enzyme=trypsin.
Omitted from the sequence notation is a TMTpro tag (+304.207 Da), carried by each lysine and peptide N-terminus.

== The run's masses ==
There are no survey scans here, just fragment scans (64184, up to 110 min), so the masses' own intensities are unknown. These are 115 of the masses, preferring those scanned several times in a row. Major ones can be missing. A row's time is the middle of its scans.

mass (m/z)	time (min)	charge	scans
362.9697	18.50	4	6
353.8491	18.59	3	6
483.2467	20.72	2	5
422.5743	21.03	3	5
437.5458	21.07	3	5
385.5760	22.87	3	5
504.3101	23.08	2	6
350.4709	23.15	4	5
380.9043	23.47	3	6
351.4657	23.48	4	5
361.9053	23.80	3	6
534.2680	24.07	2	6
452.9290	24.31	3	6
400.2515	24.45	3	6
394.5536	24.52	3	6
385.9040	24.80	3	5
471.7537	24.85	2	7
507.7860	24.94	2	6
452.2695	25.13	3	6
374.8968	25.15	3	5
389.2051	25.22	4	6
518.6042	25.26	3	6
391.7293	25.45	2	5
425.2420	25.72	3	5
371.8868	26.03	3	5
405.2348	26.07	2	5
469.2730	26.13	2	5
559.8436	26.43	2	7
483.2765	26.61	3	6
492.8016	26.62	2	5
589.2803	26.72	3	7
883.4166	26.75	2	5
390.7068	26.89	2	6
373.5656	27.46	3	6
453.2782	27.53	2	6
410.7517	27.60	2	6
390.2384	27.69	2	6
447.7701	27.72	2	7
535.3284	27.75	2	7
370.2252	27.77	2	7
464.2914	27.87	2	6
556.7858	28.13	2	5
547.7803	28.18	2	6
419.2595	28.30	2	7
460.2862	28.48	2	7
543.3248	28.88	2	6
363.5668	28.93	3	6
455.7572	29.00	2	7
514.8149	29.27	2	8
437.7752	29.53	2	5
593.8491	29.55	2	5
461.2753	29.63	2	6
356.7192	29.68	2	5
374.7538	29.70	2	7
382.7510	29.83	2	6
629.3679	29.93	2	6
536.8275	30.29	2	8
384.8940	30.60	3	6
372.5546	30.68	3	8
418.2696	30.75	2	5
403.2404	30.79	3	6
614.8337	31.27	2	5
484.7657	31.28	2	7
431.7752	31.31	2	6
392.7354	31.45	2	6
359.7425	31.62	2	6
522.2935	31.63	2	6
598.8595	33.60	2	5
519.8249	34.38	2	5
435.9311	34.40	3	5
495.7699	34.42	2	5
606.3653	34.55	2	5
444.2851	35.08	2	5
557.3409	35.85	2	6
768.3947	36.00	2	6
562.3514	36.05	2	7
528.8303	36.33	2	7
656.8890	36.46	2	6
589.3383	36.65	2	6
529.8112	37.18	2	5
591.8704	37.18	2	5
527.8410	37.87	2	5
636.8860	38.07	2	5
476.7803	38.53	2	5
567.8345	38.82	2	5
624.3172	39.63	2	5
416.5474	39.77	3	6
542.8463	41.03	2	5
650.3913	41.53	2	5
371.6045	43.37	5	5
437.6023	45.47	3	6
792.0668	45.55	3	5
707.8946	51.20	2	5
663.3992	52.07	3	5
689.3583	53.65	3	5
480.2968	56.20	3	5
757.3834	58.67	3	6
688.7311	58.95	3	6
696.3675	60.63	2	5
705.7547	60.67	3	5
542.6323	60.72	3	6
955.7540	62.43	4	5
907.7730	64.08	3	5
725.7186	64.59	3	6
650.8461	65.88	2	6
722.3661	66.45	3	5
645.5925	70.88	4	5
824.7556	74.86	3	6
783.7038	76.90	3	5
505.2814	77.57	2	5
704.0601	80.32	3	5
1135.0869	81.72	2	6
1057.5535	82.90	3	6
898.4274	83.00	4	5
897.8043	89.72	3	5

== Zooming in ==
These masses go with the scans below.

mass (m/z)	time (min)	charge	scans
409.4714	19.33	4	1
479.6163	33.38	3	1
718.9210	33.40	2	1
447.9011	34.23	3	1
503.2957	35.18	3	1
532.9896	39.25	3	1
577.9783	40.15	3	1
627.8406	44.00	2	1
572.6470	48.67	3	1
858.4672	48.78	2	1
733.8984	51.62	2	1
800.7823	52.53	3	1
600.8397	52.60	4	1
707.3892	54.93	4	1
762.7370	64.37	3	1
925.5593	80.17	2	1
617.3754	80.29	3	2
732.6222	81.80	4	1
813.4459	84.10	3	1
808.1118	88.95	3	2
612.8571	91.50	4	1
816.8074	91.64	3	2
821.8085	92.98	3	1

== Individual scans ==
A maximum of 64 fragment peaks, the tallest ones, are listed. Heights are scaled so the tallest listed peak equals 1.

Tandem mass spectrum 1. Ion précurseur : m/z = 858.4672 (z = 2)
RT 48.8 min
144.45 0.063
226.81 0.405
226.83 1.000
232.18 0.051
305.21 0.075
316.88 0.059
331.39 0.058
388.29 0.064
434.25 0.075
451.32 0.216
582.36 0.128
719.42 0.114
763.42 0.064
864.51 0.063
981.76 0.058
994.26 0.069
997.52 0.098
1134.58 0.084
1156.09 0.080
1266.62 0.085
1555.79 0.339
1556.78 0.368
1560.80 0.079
Labelled peaks: 451.32 y1; 582.36 y2; 719.42 y3; 434.25 b1; 763.42 b4; 997.52 b6; 1134.58 b7; 305.21 whole tag
Ranking: {"ETVEAYHMK": "very strong"}

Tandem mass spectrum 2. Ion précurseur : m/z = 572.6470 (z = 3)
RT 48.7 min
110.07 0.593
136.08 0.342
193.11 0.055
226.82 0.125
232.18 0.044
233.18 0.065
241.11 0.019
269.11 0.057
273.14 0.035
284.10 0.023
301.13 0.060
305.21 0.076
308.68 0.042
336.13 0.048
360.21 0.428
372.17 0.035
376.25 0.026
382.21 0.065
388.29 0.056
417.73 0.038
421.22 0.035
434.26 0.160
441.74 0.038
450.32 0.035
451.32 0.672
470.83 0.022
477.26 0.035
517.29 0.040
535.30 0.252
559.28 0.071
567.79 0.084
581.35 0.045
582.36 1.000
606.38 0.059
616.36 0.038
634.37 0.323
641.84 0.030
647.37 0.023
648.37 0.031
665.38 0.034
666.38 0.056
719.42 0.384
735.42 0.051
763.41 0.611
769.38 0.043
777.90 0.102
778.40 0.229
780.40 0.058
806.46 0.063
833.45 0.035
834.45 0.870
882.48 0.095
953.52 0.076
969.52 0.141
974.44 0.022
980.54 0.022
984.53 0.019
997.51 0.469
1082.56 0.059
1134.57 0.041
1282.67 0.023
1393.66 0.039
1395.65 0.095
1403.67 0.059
The same neutral mass as scan 1, at another charge and at about the same time. The peaks in common include scan 1's b1, b4, b6, b7, y1, y2 and y3.
Labelled peaks: 451.32 y1; 582.36 y2; 719.42 y3; 360.21 y3²⁺; 882.48 y4; 441.74 y4²⁺; 953.52 y5; 477.26 y5²⁺; 1082.56 y6; 1282.67 y8; 641.84 y8²⁺; 434.26 b1; 535.30 b2; 634.37 b3; 763.41 b4; 834.45 b5; 997.51 b6; 1134.57 b7; 567.79 b7²⁺; 517.29 b2-H2O; 616.36 b3-H2O; 606.38 a3; 735.42 a4; 806.46 a5; 969.52 a6; 241.11 internal-HM-CO; 269.11 internal-HM; 273.14 internal-YH-CO; 301.13 internal-YH; 372.17 internal-AYH; 110.07 immonium H; 136.08 immonium Y; 305.21 whole tag
Ranking: {"ETVEAYHMK": "very strong"}

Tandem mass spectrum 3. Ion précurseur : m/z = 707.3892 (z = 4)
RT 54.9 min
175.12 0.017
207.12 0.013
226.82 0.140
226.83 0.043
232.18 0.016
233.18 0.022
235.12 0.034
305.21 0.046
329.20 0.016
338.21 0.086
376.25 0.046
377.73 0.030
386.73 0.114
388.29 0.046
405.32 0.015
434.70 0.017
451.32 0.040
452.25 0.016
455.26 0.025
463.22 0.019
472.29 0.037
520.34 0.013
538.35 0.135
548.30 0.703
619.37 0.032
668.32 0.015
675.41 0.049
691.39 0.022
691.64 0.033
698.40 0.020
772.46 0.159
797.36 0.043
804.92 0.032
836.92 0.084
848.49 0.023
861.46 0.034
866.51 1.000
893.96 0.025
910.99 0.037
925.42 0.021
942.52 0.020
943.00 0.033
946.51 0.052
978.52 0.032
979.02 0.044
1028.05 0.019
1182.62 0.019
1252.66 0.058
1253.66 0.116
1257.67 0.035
Labelled peaks: 451.32 y1; 538.35 y2; 675.41 y3; 338.21 y3²⁺; 772.46 y4; 386.73 y4²⁺; 452.25 b1; 668.32 b3; 797.36 b4; 925.42 b6; 836.92 b10²⁺; 943.00 b12²⁺; 978.52 b13²⁺; 1028.05 b14²⁺; 520.34 y2-H2O; 329.20 y3-H2O²⁺; 377.73 y4-H2O²⁺; 691.39 parent-CH4SO⁴⁺; 619.37 internal-DAK; 305.21 whole tag; 691.64 parent-CH4SO⁴⁺+i; 979.02 b13²⁺+i
Ranking: {"M(ox)TDEAGEDAKLVAVPHSK": "very strong"}

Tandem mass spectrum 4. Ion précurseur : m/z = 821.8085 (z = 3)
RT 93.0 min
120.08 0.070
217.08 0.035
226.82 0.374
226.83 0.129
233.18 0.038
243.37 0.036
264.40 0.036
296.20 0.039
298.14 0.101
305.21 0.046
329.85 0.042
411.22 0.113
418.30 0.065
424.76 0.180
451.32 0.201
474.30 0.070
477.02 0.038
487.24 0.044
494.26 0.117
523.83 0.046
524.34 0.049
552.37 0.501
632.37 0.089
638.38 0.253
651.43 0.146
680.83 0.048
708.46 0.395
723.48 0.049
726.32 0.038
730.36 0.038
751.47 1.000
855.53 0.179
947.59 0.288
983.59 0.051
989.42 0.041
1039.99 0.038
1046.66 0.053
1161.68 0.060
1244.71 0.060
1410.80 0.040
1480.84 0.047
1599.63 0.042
Labelled peaks: 451.32 y1; 552.37 y2; 651.43 y3; 708.46 y4; 855.53 y5; 983.59 y6; 418.30 b1; 638.38 b3; 751.47 b4; 947.59 b6; 1046.66 b7; 1161.68 b8; 1480.84 b11; 1244.71 b9-H2O; 723.48 a4; 217.08 internal-DT; 296.20 internal-PVV; 411.22 internal-PVVD; 120.08 immonium F; 305.21 whole tag
Ranking: {"LGYIPVVDTFAQFGVTK": "very strong"}

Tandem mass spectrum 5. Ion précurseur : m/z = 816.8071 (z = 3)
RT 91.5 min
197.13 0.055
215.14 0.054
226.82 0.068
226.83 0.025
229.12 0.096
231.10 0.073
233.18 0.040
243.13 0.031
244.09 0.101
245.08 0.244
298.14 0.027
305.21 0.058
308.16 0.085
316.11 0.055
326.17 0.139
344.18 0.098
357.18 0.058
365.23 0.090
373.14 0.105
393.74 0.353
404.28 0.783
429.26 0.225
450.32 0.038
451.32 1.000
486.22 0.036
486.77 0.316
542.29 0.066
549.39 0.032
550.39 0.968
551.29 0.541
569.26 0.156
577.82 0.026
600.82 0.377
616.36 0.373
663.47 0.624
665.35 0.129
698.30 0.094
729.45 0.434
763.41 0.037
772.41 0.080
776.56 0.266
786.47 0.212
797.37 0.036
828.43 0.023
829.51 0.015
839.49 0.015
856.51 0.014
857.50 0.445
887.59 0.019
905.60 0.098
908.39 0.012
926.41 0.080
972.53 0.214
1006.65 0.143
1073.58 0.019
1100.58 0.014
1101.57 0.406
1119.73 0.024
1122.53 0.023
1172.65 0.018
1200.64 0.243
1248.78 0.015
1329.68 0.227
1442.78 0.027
Labelled peaks: 451.32 y1; 550.39 y2; 663.47 y3; 776.56 y4; 905.60 y5; 1006.65 y6; 1119.73 y7; 1248.78 y8; 404.28 b1; 616.36 b3; 729.45 b4; 786.47 b5; 857.50 b6; 972.53 b7; 1101.57 b8; 1200.64 b9; 1329.68 b10; 1442.78 b11; 887.59 y5-H2O; 839.49 b6-H2O; 829.51 a6; 1073.58 a8; 1172.65 a9; 197.13 internal-IT-H2O; 215.14 internal-IT; 229.12 internal-DI; 231.10 internal-TE; 243.13 internal-EI; 244.09 internal-GAD; 245.08 internal-DE; 316.11 internal-ADE; 326.17 internal-PDI; 344.18 internal-EIT; 357.18 internal-DIGA; 373.14 internal-GADE; 569.26 internal-PDIGAD; 305.21 whole tag
Ranking: {"VPDIGADEVEITEILVK": "very strong"}

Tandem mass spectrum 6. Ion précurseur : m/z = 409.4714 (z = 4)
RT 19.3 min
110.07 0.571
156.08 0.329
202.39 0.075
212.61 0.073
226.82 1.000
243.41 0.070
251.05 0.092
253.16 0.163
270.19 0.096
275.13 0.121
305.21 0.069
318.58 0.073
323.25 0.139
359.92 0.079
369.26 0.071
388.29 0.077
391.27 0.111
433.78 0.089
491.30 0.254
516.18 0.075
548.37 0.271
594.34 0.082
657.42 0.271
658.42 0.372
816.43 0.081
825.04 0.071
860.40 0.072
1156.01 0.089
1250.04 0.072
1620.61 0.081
Labelled peaks: 156.08 y1; 369.26 b1²⁺; 433.78 b2²⁺; 491.30 b3²⁺; 275.13 y2-H2O; 594.34 b5-H2O²⁺; 110.07 immonium H; 305.21 whole tag
Ranking: {"KEDHSHHH": "strong"}

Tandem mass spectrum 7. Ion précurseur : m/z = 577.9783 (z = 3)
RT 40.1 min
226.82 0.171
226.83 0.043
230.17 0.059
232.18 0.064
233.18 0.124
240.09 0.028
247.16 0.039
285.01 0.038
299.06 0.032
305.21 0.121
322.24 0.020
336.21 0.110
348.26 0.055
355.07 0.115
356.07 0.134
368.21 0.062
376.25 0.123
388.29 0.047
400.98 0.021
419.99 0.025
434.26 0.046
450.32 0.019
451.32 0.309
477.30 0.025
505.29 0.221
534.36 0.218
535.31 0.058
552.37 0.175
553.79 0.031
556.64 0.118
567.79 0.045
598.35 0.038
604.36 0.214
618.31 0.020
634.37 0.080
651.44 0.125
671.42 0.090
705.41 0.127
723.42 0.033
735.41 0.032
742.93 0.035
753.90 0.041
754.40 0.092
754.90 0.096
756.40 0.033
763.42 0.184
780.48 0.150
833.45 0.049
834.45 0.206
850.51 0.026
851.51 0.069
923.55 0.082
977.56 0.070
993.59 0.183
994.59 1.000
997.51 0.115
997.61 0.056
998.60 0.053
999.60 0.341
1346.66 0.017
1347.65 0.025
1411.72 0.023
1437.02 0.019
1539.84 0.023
Against scan 1, the neutral mass is about 15.99 Da heavier. Recurring here: scan 1's b1, b4, b6 and y1. Moved by the same mass: that scan's y2 to 598.35, y3 to 735.41.
Labelled peaks: 451.32 y1; 598.35 y2; 735.41 y3; 368.21 y3²⁺; 434.26 b1; 535.31 b2; 634.37 b3; 763.42 b4; 834.45 b5; 997.51 b6; 567.79 b7²⁺; 534.36 y2-CH4SO; 671.42 y3-CH4SO; 336.21 y3-CH4SO²⁺; 556.64 parent-CH4SO³⁺; 305.21 whole tag
Ranking: {"ETVEAYHM(ox)K": "very strong"}

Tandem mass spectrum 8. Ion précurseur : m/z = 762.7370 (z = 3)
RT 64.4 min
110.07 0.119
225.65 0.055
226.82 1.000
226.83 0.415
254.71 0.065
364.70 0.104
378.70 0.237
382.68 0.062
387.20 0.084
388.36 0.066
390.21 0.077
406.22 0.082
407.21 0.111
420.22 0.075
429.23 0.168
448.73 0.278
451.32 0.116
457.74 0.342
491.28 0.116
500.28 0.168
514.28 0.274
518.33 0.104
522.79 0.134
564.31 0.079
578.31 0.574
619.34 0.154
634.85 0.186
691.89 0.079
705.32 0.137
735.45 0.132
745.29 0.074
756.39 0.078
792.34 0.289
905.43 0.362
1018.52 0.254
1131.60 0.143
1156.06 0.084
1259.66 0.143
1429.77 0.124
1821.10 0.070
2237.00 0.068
Labelled peaks: 390.21 y3; 705.32 y6; 792.34 y7; 905.43 y8; 1018.52 y9; 1131.60 y10; 1259.66 y11; 1429.77 y13; 619.34 b3; 756.39 b4; 378.70 b4²⁺; 429.23 b5²⁺; 457.74 b6²⁺; 514.28 b7²⁺; 578.31 b8²⁺; 634.85 b9²⁺; 420.22 b5-H2O²⁺; 448.73 b6-H2O²⁺; 110.07 immonium H
Ranking: {"QGEHTGIQLILSGEESQR": "very strong"}

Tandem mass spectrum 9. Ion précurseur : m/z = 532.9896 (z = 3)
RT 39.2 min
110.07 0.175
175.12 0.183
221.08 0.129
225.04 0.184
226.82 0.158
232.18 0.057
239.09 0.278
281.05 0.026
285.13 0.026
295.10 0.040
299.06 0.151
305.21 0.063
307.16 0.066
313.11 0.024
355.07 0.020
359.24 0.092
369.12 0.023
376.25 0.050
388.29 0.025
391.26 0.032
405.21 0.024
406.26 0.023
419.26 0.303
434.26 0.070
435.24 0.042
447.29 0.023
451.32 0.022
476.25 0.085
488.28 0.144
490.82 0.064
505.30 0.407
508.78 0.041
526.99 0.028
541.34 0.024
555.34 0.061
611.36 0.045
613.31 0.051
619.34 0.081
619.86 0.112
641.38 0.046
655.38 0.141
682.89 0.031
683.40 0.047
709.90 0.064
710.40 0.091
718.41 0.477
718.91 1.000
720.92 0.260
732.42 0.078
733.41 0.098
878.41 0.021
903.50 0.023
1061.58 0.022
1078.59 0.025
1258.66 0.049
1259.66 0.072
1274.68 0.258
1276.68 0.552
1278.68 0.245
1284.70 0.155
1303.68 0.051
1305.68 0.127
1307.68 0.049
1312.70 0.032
Labelled peaks: 175.12 y1; 359.24 y3; 488.28 y4; 611.36 y8²⁺; 376.25 b1; 447.29 b2; 490.82 b4²⁺; 555.34 b5²⁺; 619.86 b6²⁺; 655.38 b7²⁺; 526.99 parent-H2O³⁺; 305.21 whole tag
Ranking: {"AATKEEAIR": "strong"}
Likely also present: EQGLHFYAAGHHATER (4+, m/z 532.77): 405.21 y3; 476.25 y4; 613.31 y5; 619.34 b3; 732.42 b4; 878.41 y8

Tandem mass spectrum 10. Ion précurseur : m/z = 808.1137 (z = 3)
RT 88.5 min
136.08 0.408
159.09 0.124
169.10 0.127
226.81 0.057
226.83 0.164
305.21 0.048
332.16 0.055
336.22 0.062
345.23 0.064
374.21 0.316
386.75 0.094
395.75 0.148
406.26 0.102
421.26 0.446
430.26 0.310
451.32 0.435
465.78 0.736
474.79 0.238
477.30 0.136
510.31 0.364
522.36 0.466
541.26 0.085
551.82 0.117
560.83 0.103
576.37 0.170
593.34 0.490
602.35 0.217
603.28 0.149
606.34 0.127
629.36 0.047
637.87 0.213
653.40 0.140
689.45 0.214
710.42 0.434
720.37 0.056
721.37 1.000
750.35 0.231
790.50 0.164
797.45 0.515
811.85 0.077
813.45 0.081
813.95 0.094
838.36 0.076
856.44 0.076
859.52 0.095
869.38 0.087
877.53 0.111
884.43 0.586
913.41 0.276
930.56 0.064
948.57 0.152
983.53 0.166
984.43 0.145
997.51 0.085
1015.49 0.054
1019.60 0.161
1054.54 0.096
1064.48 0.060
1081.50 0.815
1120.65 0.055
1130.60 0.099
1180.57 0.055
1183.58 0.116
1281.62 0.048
Labelled peaks: 451.32 y1; 522.36 y2; 653.40 y3; 710.42 y4; 797.45 y5; 983.53 y6; 1130.60 y7; 576.37 b3; 689.45 b4; 790.50 b5; 877.53 b6; 948.57 b7; 1019.60 b8; 1120.65 b9; 859.52 b6-H2O; 930.56 b7-H2O; 159.09 immonium W; 305.21 whole tag
Ranking: {"GITITSAATTAFWSGMAK": "very strong"}

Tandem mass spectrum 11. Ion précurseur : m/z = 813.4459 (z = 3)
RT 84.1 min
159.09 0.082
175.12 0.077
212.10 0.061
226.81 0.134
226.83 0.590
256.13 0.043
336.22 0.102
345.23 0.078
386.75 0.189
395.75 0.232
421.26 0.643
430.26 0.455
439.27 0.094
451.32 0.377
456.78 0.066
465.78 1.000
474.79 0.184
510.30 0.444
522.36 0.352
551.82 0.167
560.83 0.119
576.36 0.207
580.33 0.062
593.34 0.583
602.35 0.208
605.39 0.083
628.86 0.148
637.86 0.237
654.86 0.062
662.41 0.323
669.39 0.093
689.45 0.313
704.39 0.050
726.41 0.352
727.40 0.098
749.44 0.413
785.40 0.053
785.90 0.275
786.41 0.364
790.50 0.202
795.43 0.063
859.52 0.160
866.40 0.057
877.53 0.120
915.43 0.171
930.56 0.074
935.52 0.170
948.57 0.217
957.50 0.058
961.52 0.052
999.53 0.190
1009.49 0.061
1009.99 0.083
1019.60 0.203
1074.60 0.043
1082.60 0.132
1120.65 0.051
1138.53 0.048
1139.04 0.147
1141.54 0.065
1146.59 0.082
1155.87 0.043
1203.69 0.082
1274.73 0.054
Compared with scan 10, this peptide measures about 16.00 Da heavier. The peaks in common include scan 10's b4, b5, b6, b7, b8, b9, y1 and y2. Moved by the same mass: that scan's y3 to 669.39, y4 to 726.41, y6 to 999.53, y7 to 1146.59.
Labelled peaks: 451.32 y1; 522.36 y2; 669.39 y3; 726.41 y4; 999.53 y6; 1146.59 y7; 576.36 b3; 689.45 b4; 790.50 b5; 877.53 b6; 948.57 b7; 1019.60 b8; 1120.65 b9; 605.39 y3-CH4SO; 662.41 y4-CH4SO; 749.44 y5-CH4SO; 795.43 y5-H2O; 935.52 y6-CH4SO; 1082.60 y7-CH4SO; 859.52 b6-H2O; 930.56 b7-H2O; 1203.69 b10-H2O; 1274.73 b11-H2O; 159.09 immonium W
Ranking: {"GITITSAATTAFWSGM(ox)AK": "very strong"}

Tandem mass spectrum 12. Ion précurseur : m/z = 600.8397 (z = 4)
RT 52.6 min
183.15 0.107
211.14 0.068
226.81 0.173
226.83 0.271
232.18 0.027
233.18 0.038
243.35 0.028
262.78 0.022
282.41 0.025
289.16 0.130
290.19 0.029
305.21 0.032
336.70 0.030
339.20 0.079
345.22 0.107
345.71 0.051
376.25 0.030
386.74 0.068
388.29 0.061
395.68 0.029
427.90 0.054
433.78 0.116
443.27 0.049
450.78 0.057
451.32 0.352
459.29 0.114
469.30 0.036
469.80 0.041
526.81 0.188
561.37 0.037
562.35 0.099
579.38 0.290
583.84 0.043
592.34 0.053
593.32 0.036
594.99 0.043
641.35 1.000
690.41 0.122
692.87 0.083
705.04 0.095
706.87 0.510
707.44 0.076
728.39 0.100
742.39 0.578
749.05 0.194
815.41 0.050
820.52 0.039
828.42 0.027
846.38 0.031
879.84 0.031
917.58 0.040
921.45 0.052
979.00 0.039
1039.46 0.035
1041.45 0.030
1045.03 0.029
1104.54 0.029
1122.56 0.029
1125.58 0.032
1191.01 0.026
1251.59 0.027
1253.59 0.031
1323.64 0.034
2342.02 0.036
Labelled peaks: 451.32 y1; 579.38 y2; 290.19 y2²⁺; 707.44 y3; 820.52 y4; 459.29 y5²⁺; 433.78 b2²⁺; 469.30 b3²⁺; 526.81 b4²⁺; 583.84 b5²⁺; 641.35 b6²⁺; 706.87 b7²⁺; 742.39 b8²⁺; 561.37 y2-H2O; 562.35 y2-NH3; 690.41 y3-NH3; 345.71 y3-NH3²⁺; 450.78 y5-NH3²⁺; 183.15 internal-PL-CO; 211.14 internal-PL; 339.20 internal-PLQ; 305.21 whole tag; 469.80 b3²⁺+i
Ranking: {"EKADNDMAPLQQK": "very strong"}

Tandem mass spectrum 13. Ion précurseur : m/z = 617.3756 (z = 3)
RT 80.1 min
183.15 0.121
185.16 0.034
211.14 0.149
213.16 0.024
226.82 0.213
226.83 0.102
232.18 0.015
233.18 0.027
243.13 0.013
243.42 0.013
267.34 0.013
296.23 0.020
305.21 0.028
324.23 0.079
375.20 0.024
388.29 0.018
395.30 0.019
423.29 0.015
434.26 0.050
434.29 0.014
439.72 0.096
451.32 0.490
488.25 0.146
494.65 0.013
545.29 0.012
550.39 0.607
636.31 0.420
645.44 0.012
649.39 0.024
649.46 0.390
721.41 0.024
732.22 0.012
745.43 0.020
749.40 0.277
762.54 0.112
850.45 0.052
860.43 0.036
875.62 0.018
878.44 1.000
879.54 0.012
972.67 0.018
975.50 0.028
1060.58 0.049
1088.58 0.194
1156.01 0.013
Labelled peaks: 451.32 y1; 550.39 y2; 649.46 y3; 762.54 y4; 875.62 y5; 972.67 y6; 434.26 b1; 636.31 b3; 749.40 b4; 878.44 b5; 975.50 b6; 1088.58 b7; 434.29 y1-NH3; 860.43 b5-H2O; 721.41 a4; 850.45 a5; 1060.58 a7; 183.15 internal-PL-CO; 185.16 internal-IV-CO; 211.14 internal-PL; 213.16 internal-IV; 243.13 internal-IE; 324.23 internal-PLI; 423.29 internal-PLIV; 305.21 whole tag
Ranking: {"ESDIEPLIVVK": "very strong"}

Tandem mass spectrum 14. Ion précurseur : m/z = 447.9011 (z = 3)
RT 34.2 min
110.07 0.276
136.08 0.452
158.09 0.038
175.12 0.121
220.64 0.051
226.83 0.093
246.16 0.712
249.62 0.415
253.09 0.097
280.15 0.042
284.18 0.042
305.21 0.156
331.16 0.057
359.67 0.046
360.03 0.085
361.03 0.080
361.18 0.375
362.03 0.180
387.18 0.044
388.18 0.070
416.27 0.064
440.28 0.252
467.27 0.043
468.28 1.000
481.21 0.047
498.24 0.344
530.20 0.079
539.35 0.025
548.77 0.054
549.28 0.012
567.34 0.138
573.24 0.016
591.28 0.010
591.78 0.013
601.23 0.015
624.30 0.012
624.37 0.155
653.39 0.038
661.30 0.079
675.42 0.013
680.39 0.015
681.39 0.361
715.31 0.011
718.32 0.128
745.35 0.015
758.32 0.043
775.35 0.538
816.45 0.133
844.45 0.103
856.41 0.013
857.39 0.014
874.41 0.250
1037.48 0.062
Labelled peaks: 175.12 y1; 246.16 y2; 361.18 y3; 498.24 y4; 249.62 y4²⁺; 661.30 y5; 331.16 y5²⁺; 718.32 y6; 359.67 y6²⁺; 775.35 y7; 388.18 y7²⁺; 874.41 y8; 468.28 b1; 567.34 b2; 624.37 b3; 681.39 b4; 844.45 b5; 548.77 b7²⁺; 158.09 y1-NH3; 481.21 y4-NH3; 758.32 y7-NH3; 856.41 y8-H2O; 857.39 y8-NH3; 440.28 a1; 539.35 a2; 653.39 a4; 816.45 a5; 253.09 internal-HD; 110.07 immonium H; 136.08 immonium Y; 305.21 whole tag
Ranking: {"YVGGYHDAR": "very strong"}

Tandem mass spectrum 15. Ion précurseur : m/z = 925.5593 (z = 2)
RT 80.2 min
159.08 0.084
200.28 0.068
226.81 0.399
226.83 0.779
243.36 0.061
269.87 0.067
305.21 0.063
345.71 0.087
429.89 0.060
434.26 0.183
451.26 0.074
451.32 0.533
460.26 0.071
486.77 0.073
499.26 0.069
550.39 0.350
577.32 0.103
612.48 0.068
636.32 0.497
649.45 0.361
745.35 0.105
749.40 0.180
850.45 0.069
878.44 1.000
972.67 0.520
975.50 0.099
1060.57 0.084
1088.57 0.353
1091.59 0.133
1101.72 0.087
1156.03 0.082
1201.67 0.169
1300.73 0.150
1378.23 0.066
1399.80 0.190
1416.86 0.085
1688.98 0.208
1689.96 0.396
The same neutral mass as scan 13, in a different charge state and at about the same time. The peaks in common include scan 13's b4, b5, b6, b7, y1, y2, y3 and y6.
Labelled peaks: 451.32 y1; 550.39 y2; 649.45 y3; 972.67 y6; 1101.72 y7; 1416.86 y10; 434.26 b1; 636.32 b3; 749.40 b4; 878.44 b5; 975.50 b6; 1088.57 b7; 1201.67 b8; 1300.73 b9; 1399.80 b10; 850.45 a5; 305.21 whole tag
Ranking: {"ESDIEPLIVVK": "very strong"}

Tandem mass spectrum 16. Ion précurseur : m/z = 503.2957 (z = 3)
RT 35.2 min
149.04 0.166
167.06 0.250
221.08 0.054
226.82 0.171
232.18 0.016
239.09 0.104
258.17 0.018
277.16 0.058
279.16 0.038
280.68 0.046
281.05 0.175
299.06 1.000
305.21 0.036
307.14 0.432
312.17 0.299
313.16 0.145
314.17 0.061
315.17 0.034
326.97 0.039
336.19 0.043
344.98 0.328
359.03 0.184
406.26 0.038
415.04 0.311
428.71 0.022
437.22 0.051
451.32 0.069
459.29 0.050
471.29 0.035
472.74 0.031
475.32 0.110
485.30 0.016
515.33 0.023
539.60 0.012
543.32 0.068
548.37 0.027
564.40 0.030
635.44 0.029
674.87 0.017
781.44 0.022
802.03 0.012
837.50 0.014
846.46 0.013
Labelled peaks: 451.32 y1; 564.40 y2; 635.44 y3; 837.50 y5; 406.26 b1; 543.32 b2; 336.19 b3²⁺; 437.22 b5²⁺; 472.74 b6²⁺; 428.71 b5-NH3²⁺; 515.33 a2; 305.21 whole tag
Ranking: {"THQSDALK": "strong"}

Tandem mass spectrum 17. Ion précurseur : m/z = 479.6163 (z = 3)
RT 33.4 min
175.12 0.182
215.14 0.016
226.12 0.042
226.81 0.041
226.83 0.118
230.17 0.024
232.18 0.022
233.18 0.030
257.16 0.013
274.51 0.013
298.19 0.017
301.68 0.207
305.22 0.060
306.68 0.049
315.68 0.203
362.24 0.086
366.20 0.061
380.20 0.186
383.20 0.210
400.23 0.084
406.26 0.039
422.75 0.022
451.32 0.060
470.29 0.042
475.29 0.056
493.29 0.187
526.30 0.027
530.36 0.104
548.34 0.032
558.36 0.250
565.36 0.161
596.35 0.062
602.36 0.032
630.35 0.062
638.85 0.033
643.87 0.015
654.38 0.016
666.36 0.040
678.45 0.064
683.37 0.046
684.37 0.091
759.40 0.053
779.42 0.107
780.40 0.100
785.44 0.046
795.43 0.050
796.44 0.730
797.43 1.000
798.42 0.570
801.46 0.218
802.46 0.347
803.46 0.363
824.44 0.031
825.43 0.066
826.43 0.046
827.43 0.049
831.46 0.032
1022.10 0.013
Labelled peaks: 451.32 y1; 565.36 y2; 678.45 y3; 406.26 b1; 493.29 b2; 630.35 b3; 315.68 b3²⁺; 759.40 b4; 380.20 b4²⁺; 548.34 y2-NH3; 475.29 b2-H2O; 306.68 b3-H2O²⁺; 602.36 a3; 305.22 whole tag
Ranking: {"TSHEINK": "very strong"}

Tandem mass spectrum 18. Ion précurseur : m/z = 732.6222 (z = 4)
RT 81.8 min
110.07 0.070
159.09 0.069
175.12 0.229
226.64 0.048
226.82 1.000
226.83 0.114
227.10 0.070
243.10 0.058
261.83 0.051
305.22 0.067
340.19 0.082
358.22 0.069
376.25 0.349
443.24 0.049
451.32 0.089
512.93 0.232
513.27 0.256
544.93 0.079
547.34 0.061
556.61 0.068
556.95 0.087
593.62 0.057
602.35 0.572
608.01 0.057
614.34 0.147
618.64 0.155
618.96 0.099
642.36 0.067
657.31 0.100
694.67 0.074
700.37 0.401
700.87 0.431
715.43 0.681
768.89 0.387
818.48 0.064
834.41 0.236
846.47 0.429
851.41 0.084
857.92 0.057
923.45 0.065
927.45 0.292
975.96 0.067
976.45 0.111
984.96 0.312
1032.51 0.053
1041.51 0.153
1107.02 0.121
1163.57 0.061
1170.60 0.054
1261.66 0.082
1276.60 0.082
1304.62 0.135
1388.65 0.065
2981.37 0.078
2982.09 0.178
Labelled peaks: 175.12 y1; 614.34 y11²⁺; 700.37 y13²⁺; 768.89 y14²⁺; 512.93 y14³⁺; 834.41 y15²⁺; 556.61 y15³⁺; 927.45 y17²⁺; 618.64 y17³⁺; 984.96 y18²⁺; 1041.51 y19²⁺; 694.67 y19³⁺; 1107.02 y20²⁺; 1163.57 y21²⁺; 1276.60 y23²⁺; 851.41 y23³⁺; 376.25 b1; 602.35 b3; 715.43 b4; 846.47 b5; 975.96 y18-H2O²⁺; 976.45 y18-NH3²⁺; 1032.51 y19-H2O²⁺; 818.48 a5; 227.10 internal-PE; 340.19 internal-PEL; 110.07 immonium H; 305.22 whole tag; 513.27 y14³⁺+i; 556.95 y15³⁺+i; 700.87 y13²⁺+i
Ranking: {"APELMIDGEMHGDAALVEAIRNDR": "strong"}

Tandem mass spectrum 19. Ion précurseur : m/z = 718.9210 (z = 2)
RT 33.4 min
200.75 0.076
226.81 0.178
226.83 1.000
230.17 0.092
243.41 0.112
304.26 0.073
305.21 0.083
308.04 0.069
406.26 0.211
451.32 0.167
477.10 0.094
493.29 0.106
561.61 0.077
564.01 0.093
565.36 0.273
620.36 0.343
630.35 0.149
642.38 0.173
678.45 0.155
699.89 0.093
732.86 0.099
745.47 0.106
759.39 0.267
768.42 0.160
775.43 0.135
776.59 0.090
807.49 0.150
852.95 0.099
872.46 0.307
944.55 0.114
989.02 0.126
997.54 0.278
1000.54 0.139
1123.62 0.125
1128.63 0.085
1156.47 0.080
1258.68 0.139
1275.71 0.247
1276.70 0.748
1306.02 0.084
Same neutral mass as scan 17, at another charge and at about the same time. Shared peaks include scan 17's b1, b2, b3, b4, y1, y2 and y3.
Labelled peaks: 451.32 y1; 565.36 y2; 678.45 y3; 807.49 y4; 944.55 y5; 406.26 b1; 493.29 b2; 630.35 b3; 759.39 b4; 305.21 whole tag
Ranking: {"TSHEINK": "very strong"}

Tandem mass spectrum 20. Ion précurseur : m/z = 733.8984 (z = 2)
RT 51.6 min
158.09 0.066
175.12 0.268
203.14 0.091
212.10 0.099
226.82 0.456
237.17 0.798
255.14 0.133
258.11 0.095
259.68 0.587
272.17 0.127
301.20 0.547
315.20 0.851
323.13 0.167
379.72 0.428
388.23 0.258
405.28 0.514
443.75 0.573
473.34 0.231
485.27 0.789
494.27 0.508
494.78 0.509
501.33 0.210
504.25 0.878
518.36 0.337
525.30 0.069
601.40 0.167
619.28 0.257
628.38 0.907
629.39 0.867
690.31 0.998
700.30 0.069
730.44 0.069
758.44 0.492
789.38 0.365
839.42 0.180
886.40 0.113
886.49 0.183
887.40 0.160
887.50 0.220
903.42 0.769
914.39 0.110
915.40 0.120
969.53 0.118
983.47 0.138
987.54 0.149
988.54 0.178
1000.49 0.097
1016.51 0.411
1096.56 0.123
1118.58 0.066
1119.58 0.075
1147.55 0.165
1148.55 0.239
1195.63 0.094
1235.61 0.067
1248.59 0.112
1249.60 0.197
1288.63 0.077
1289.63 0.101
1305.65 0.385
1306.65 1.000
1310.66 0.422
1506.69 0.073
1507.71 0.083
Labelled peaks: 175.12 y1; 272.17 y2; 628.38 y6; 525.30 b2; 839.42 b5; 983.47 b7; 1096.56 b8; 1195.63 b9; 158.09 y1-NH3; 255.14 y2-NH3
Ranking: {"GYQADGSLVPR": "strong"}

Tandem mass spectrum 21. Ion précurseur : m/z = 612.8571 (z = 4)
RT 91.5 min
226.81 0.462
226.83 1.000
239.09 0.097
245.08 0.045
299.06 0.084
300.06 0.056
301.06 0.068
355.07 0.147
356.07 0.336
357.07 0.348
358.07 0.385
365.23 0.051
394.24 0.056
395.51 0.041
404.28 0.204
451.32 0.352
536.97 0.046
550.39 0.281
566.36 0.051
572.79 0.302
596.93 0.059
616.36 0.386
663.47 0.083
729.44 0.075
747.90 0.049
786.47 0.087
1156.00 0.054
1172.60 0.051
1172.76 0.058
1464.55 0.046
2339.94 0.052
Same neutral mass as scan 5, in a different charge state and at about the same time. The peaks in common include that scan's b1, b3, b4, b5, y1, y2 and y3.
Labelled peaks: 451.32 y1; 550.39 y2; 663.47 y3; 404.28 b1; 616.36 b3; 729.44 b4; 786.47 b5
Ranking: {"VPDIGADEVEITEILVK": "strong"}

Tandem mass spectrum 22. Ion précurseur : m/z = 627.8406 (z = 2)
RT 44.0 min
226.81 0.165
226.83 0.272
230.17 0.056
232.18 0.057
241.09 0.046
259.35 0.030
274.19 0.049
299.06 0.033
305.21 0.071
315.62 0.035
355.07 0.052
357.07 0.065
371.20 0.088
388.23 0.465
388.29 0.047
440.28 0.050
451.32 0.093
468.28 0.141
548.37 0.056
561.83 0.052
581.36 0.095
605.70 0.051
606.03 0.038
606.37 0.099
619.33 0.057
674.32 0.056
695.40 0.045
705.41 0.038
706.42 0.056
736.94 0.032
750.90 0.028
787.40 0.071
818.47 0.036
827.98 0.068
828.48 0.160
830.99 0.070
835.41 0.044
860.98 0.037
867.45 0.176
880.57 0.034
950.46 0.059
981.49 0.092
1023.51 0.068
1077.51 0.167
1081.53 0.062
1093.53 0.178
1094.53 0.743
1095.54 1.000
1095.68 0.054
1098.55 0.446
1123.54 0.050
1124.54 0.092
Labelled peaks: 274.19 y2; 388.23 y3; 674.32 y6; 787.40 y7; 468.28 b1; 581.36 b2; 695.40 b3; 867.45 b5; 981.49 b6; 371.20 y3-NH3; 440.28 a1; 619.33 parent-NH3²⁺; 305.21 whole tag
Ranking: {"YLNGDNVR": "very strong"}

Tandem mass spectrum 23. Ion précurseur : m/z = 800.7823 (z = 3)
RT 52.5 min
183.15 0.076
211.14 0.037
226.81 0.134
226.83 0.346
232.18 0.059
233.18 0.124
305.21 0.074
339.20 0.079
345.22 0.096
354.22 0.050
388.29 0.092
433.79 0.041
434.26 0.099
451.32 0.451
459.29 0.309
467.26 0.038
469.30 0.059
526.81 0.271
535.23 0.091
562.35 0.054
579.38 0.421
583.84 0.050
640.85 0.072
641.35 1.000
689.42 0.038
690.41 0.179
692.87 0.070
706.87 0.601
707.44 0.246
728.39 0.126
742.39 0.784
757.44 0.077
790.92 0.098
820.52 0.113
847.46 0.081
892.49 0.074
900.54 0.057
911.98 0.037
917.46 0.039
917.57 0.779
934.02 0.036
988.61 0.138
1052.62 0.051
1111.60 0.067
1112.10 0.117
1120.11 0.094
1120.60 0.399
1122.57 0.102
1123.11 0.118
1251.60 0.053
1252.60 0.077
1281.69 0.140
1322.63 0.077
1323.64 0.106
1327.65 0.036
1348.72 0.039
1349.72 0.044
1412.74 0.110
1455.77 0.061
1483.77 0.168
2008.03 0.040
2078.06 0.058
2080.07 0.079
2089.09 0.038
Same neutral mass as scan 12, at another charge and at about the same time. Recurring here: that scan's b6²⁺, b7²⁺, b8²⁺, y1, y2, y3, y4 and y5²⁺.
Labelled peaks: 451.32 y1; 579.38 y2; 707.44 y3; 354.22 y3²⁺; 820.52 y4; 917.57 y5; 459.29 y5²⁺; 988.61 y6; 1348.72 y9; 434.26 b1; 433.79 b2²⁺; 469.30 b3²⁺; 1052.62 b4; 526.81 b4²⁺; 583.84 b5²⁺; 1281.69 b6; 641.35 b6²⁺; 1412.74 b7; 706.87 b7²⁺; 1483.77 b8; 742.39 b8²⁺; 790.92 b9²⁺; 847.46 b10²⁺; 562.35 y2-NH3; 689.42 y3-H2O; 690.41 y3-NH3; 900.54 y5-NH3; 1455.77 a8; 183.15 internal-PL-CO; 211.14 internal-PL; 339.20 internal-PLQ; 467.26 internal-PLQQ; 305.21 whole tag; 1349.72 y9+i
Ranking: {"EKADNDMAPLQQK": "very strong"}

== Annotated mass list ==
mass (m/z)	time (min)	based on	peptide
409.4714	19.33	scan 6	KEDHSHHH
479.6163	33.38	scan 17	TSHEINK
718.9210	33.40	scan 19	TSHEINK
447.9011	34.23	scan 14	YVGGYHDAR
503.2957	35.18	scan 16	THQSDALK
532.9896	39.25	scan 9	AATKEEAIR
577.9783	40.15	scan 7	ETVEAYHM(ox)K
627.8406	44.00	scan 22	YLNGDNVR
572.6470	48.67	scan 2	ETVEAYHMK
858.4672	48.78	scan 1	ETVEAYHMK
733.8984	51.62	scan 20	GYQADGSLVPR
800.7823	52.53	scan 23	EKADNDMAPLQQK
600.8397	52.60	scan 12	EKADNDMAPLQQK
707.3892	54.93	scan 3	M(ox)TDEAGEDAKLVAVPHSK
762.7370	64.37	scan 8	QGEHTGIQLILSGEESQR
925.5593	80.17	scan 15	ESDIEPLIVVK
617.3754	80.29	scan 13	ESDIEPLIVVK
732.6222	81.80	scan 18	APELMIDGEMHGDAALVEAIRNDR
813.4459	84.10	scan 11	GITITSAATTAFWSGM(ox)AK
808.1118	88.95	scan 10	GITITSAATTAFWSGMAK
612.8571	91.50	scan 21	VPDIGADEVEITEILVK
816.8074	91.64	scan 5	VPDIGADEVEITEILVK
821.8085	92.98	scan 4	LGYIPVVDTFAQFGVTK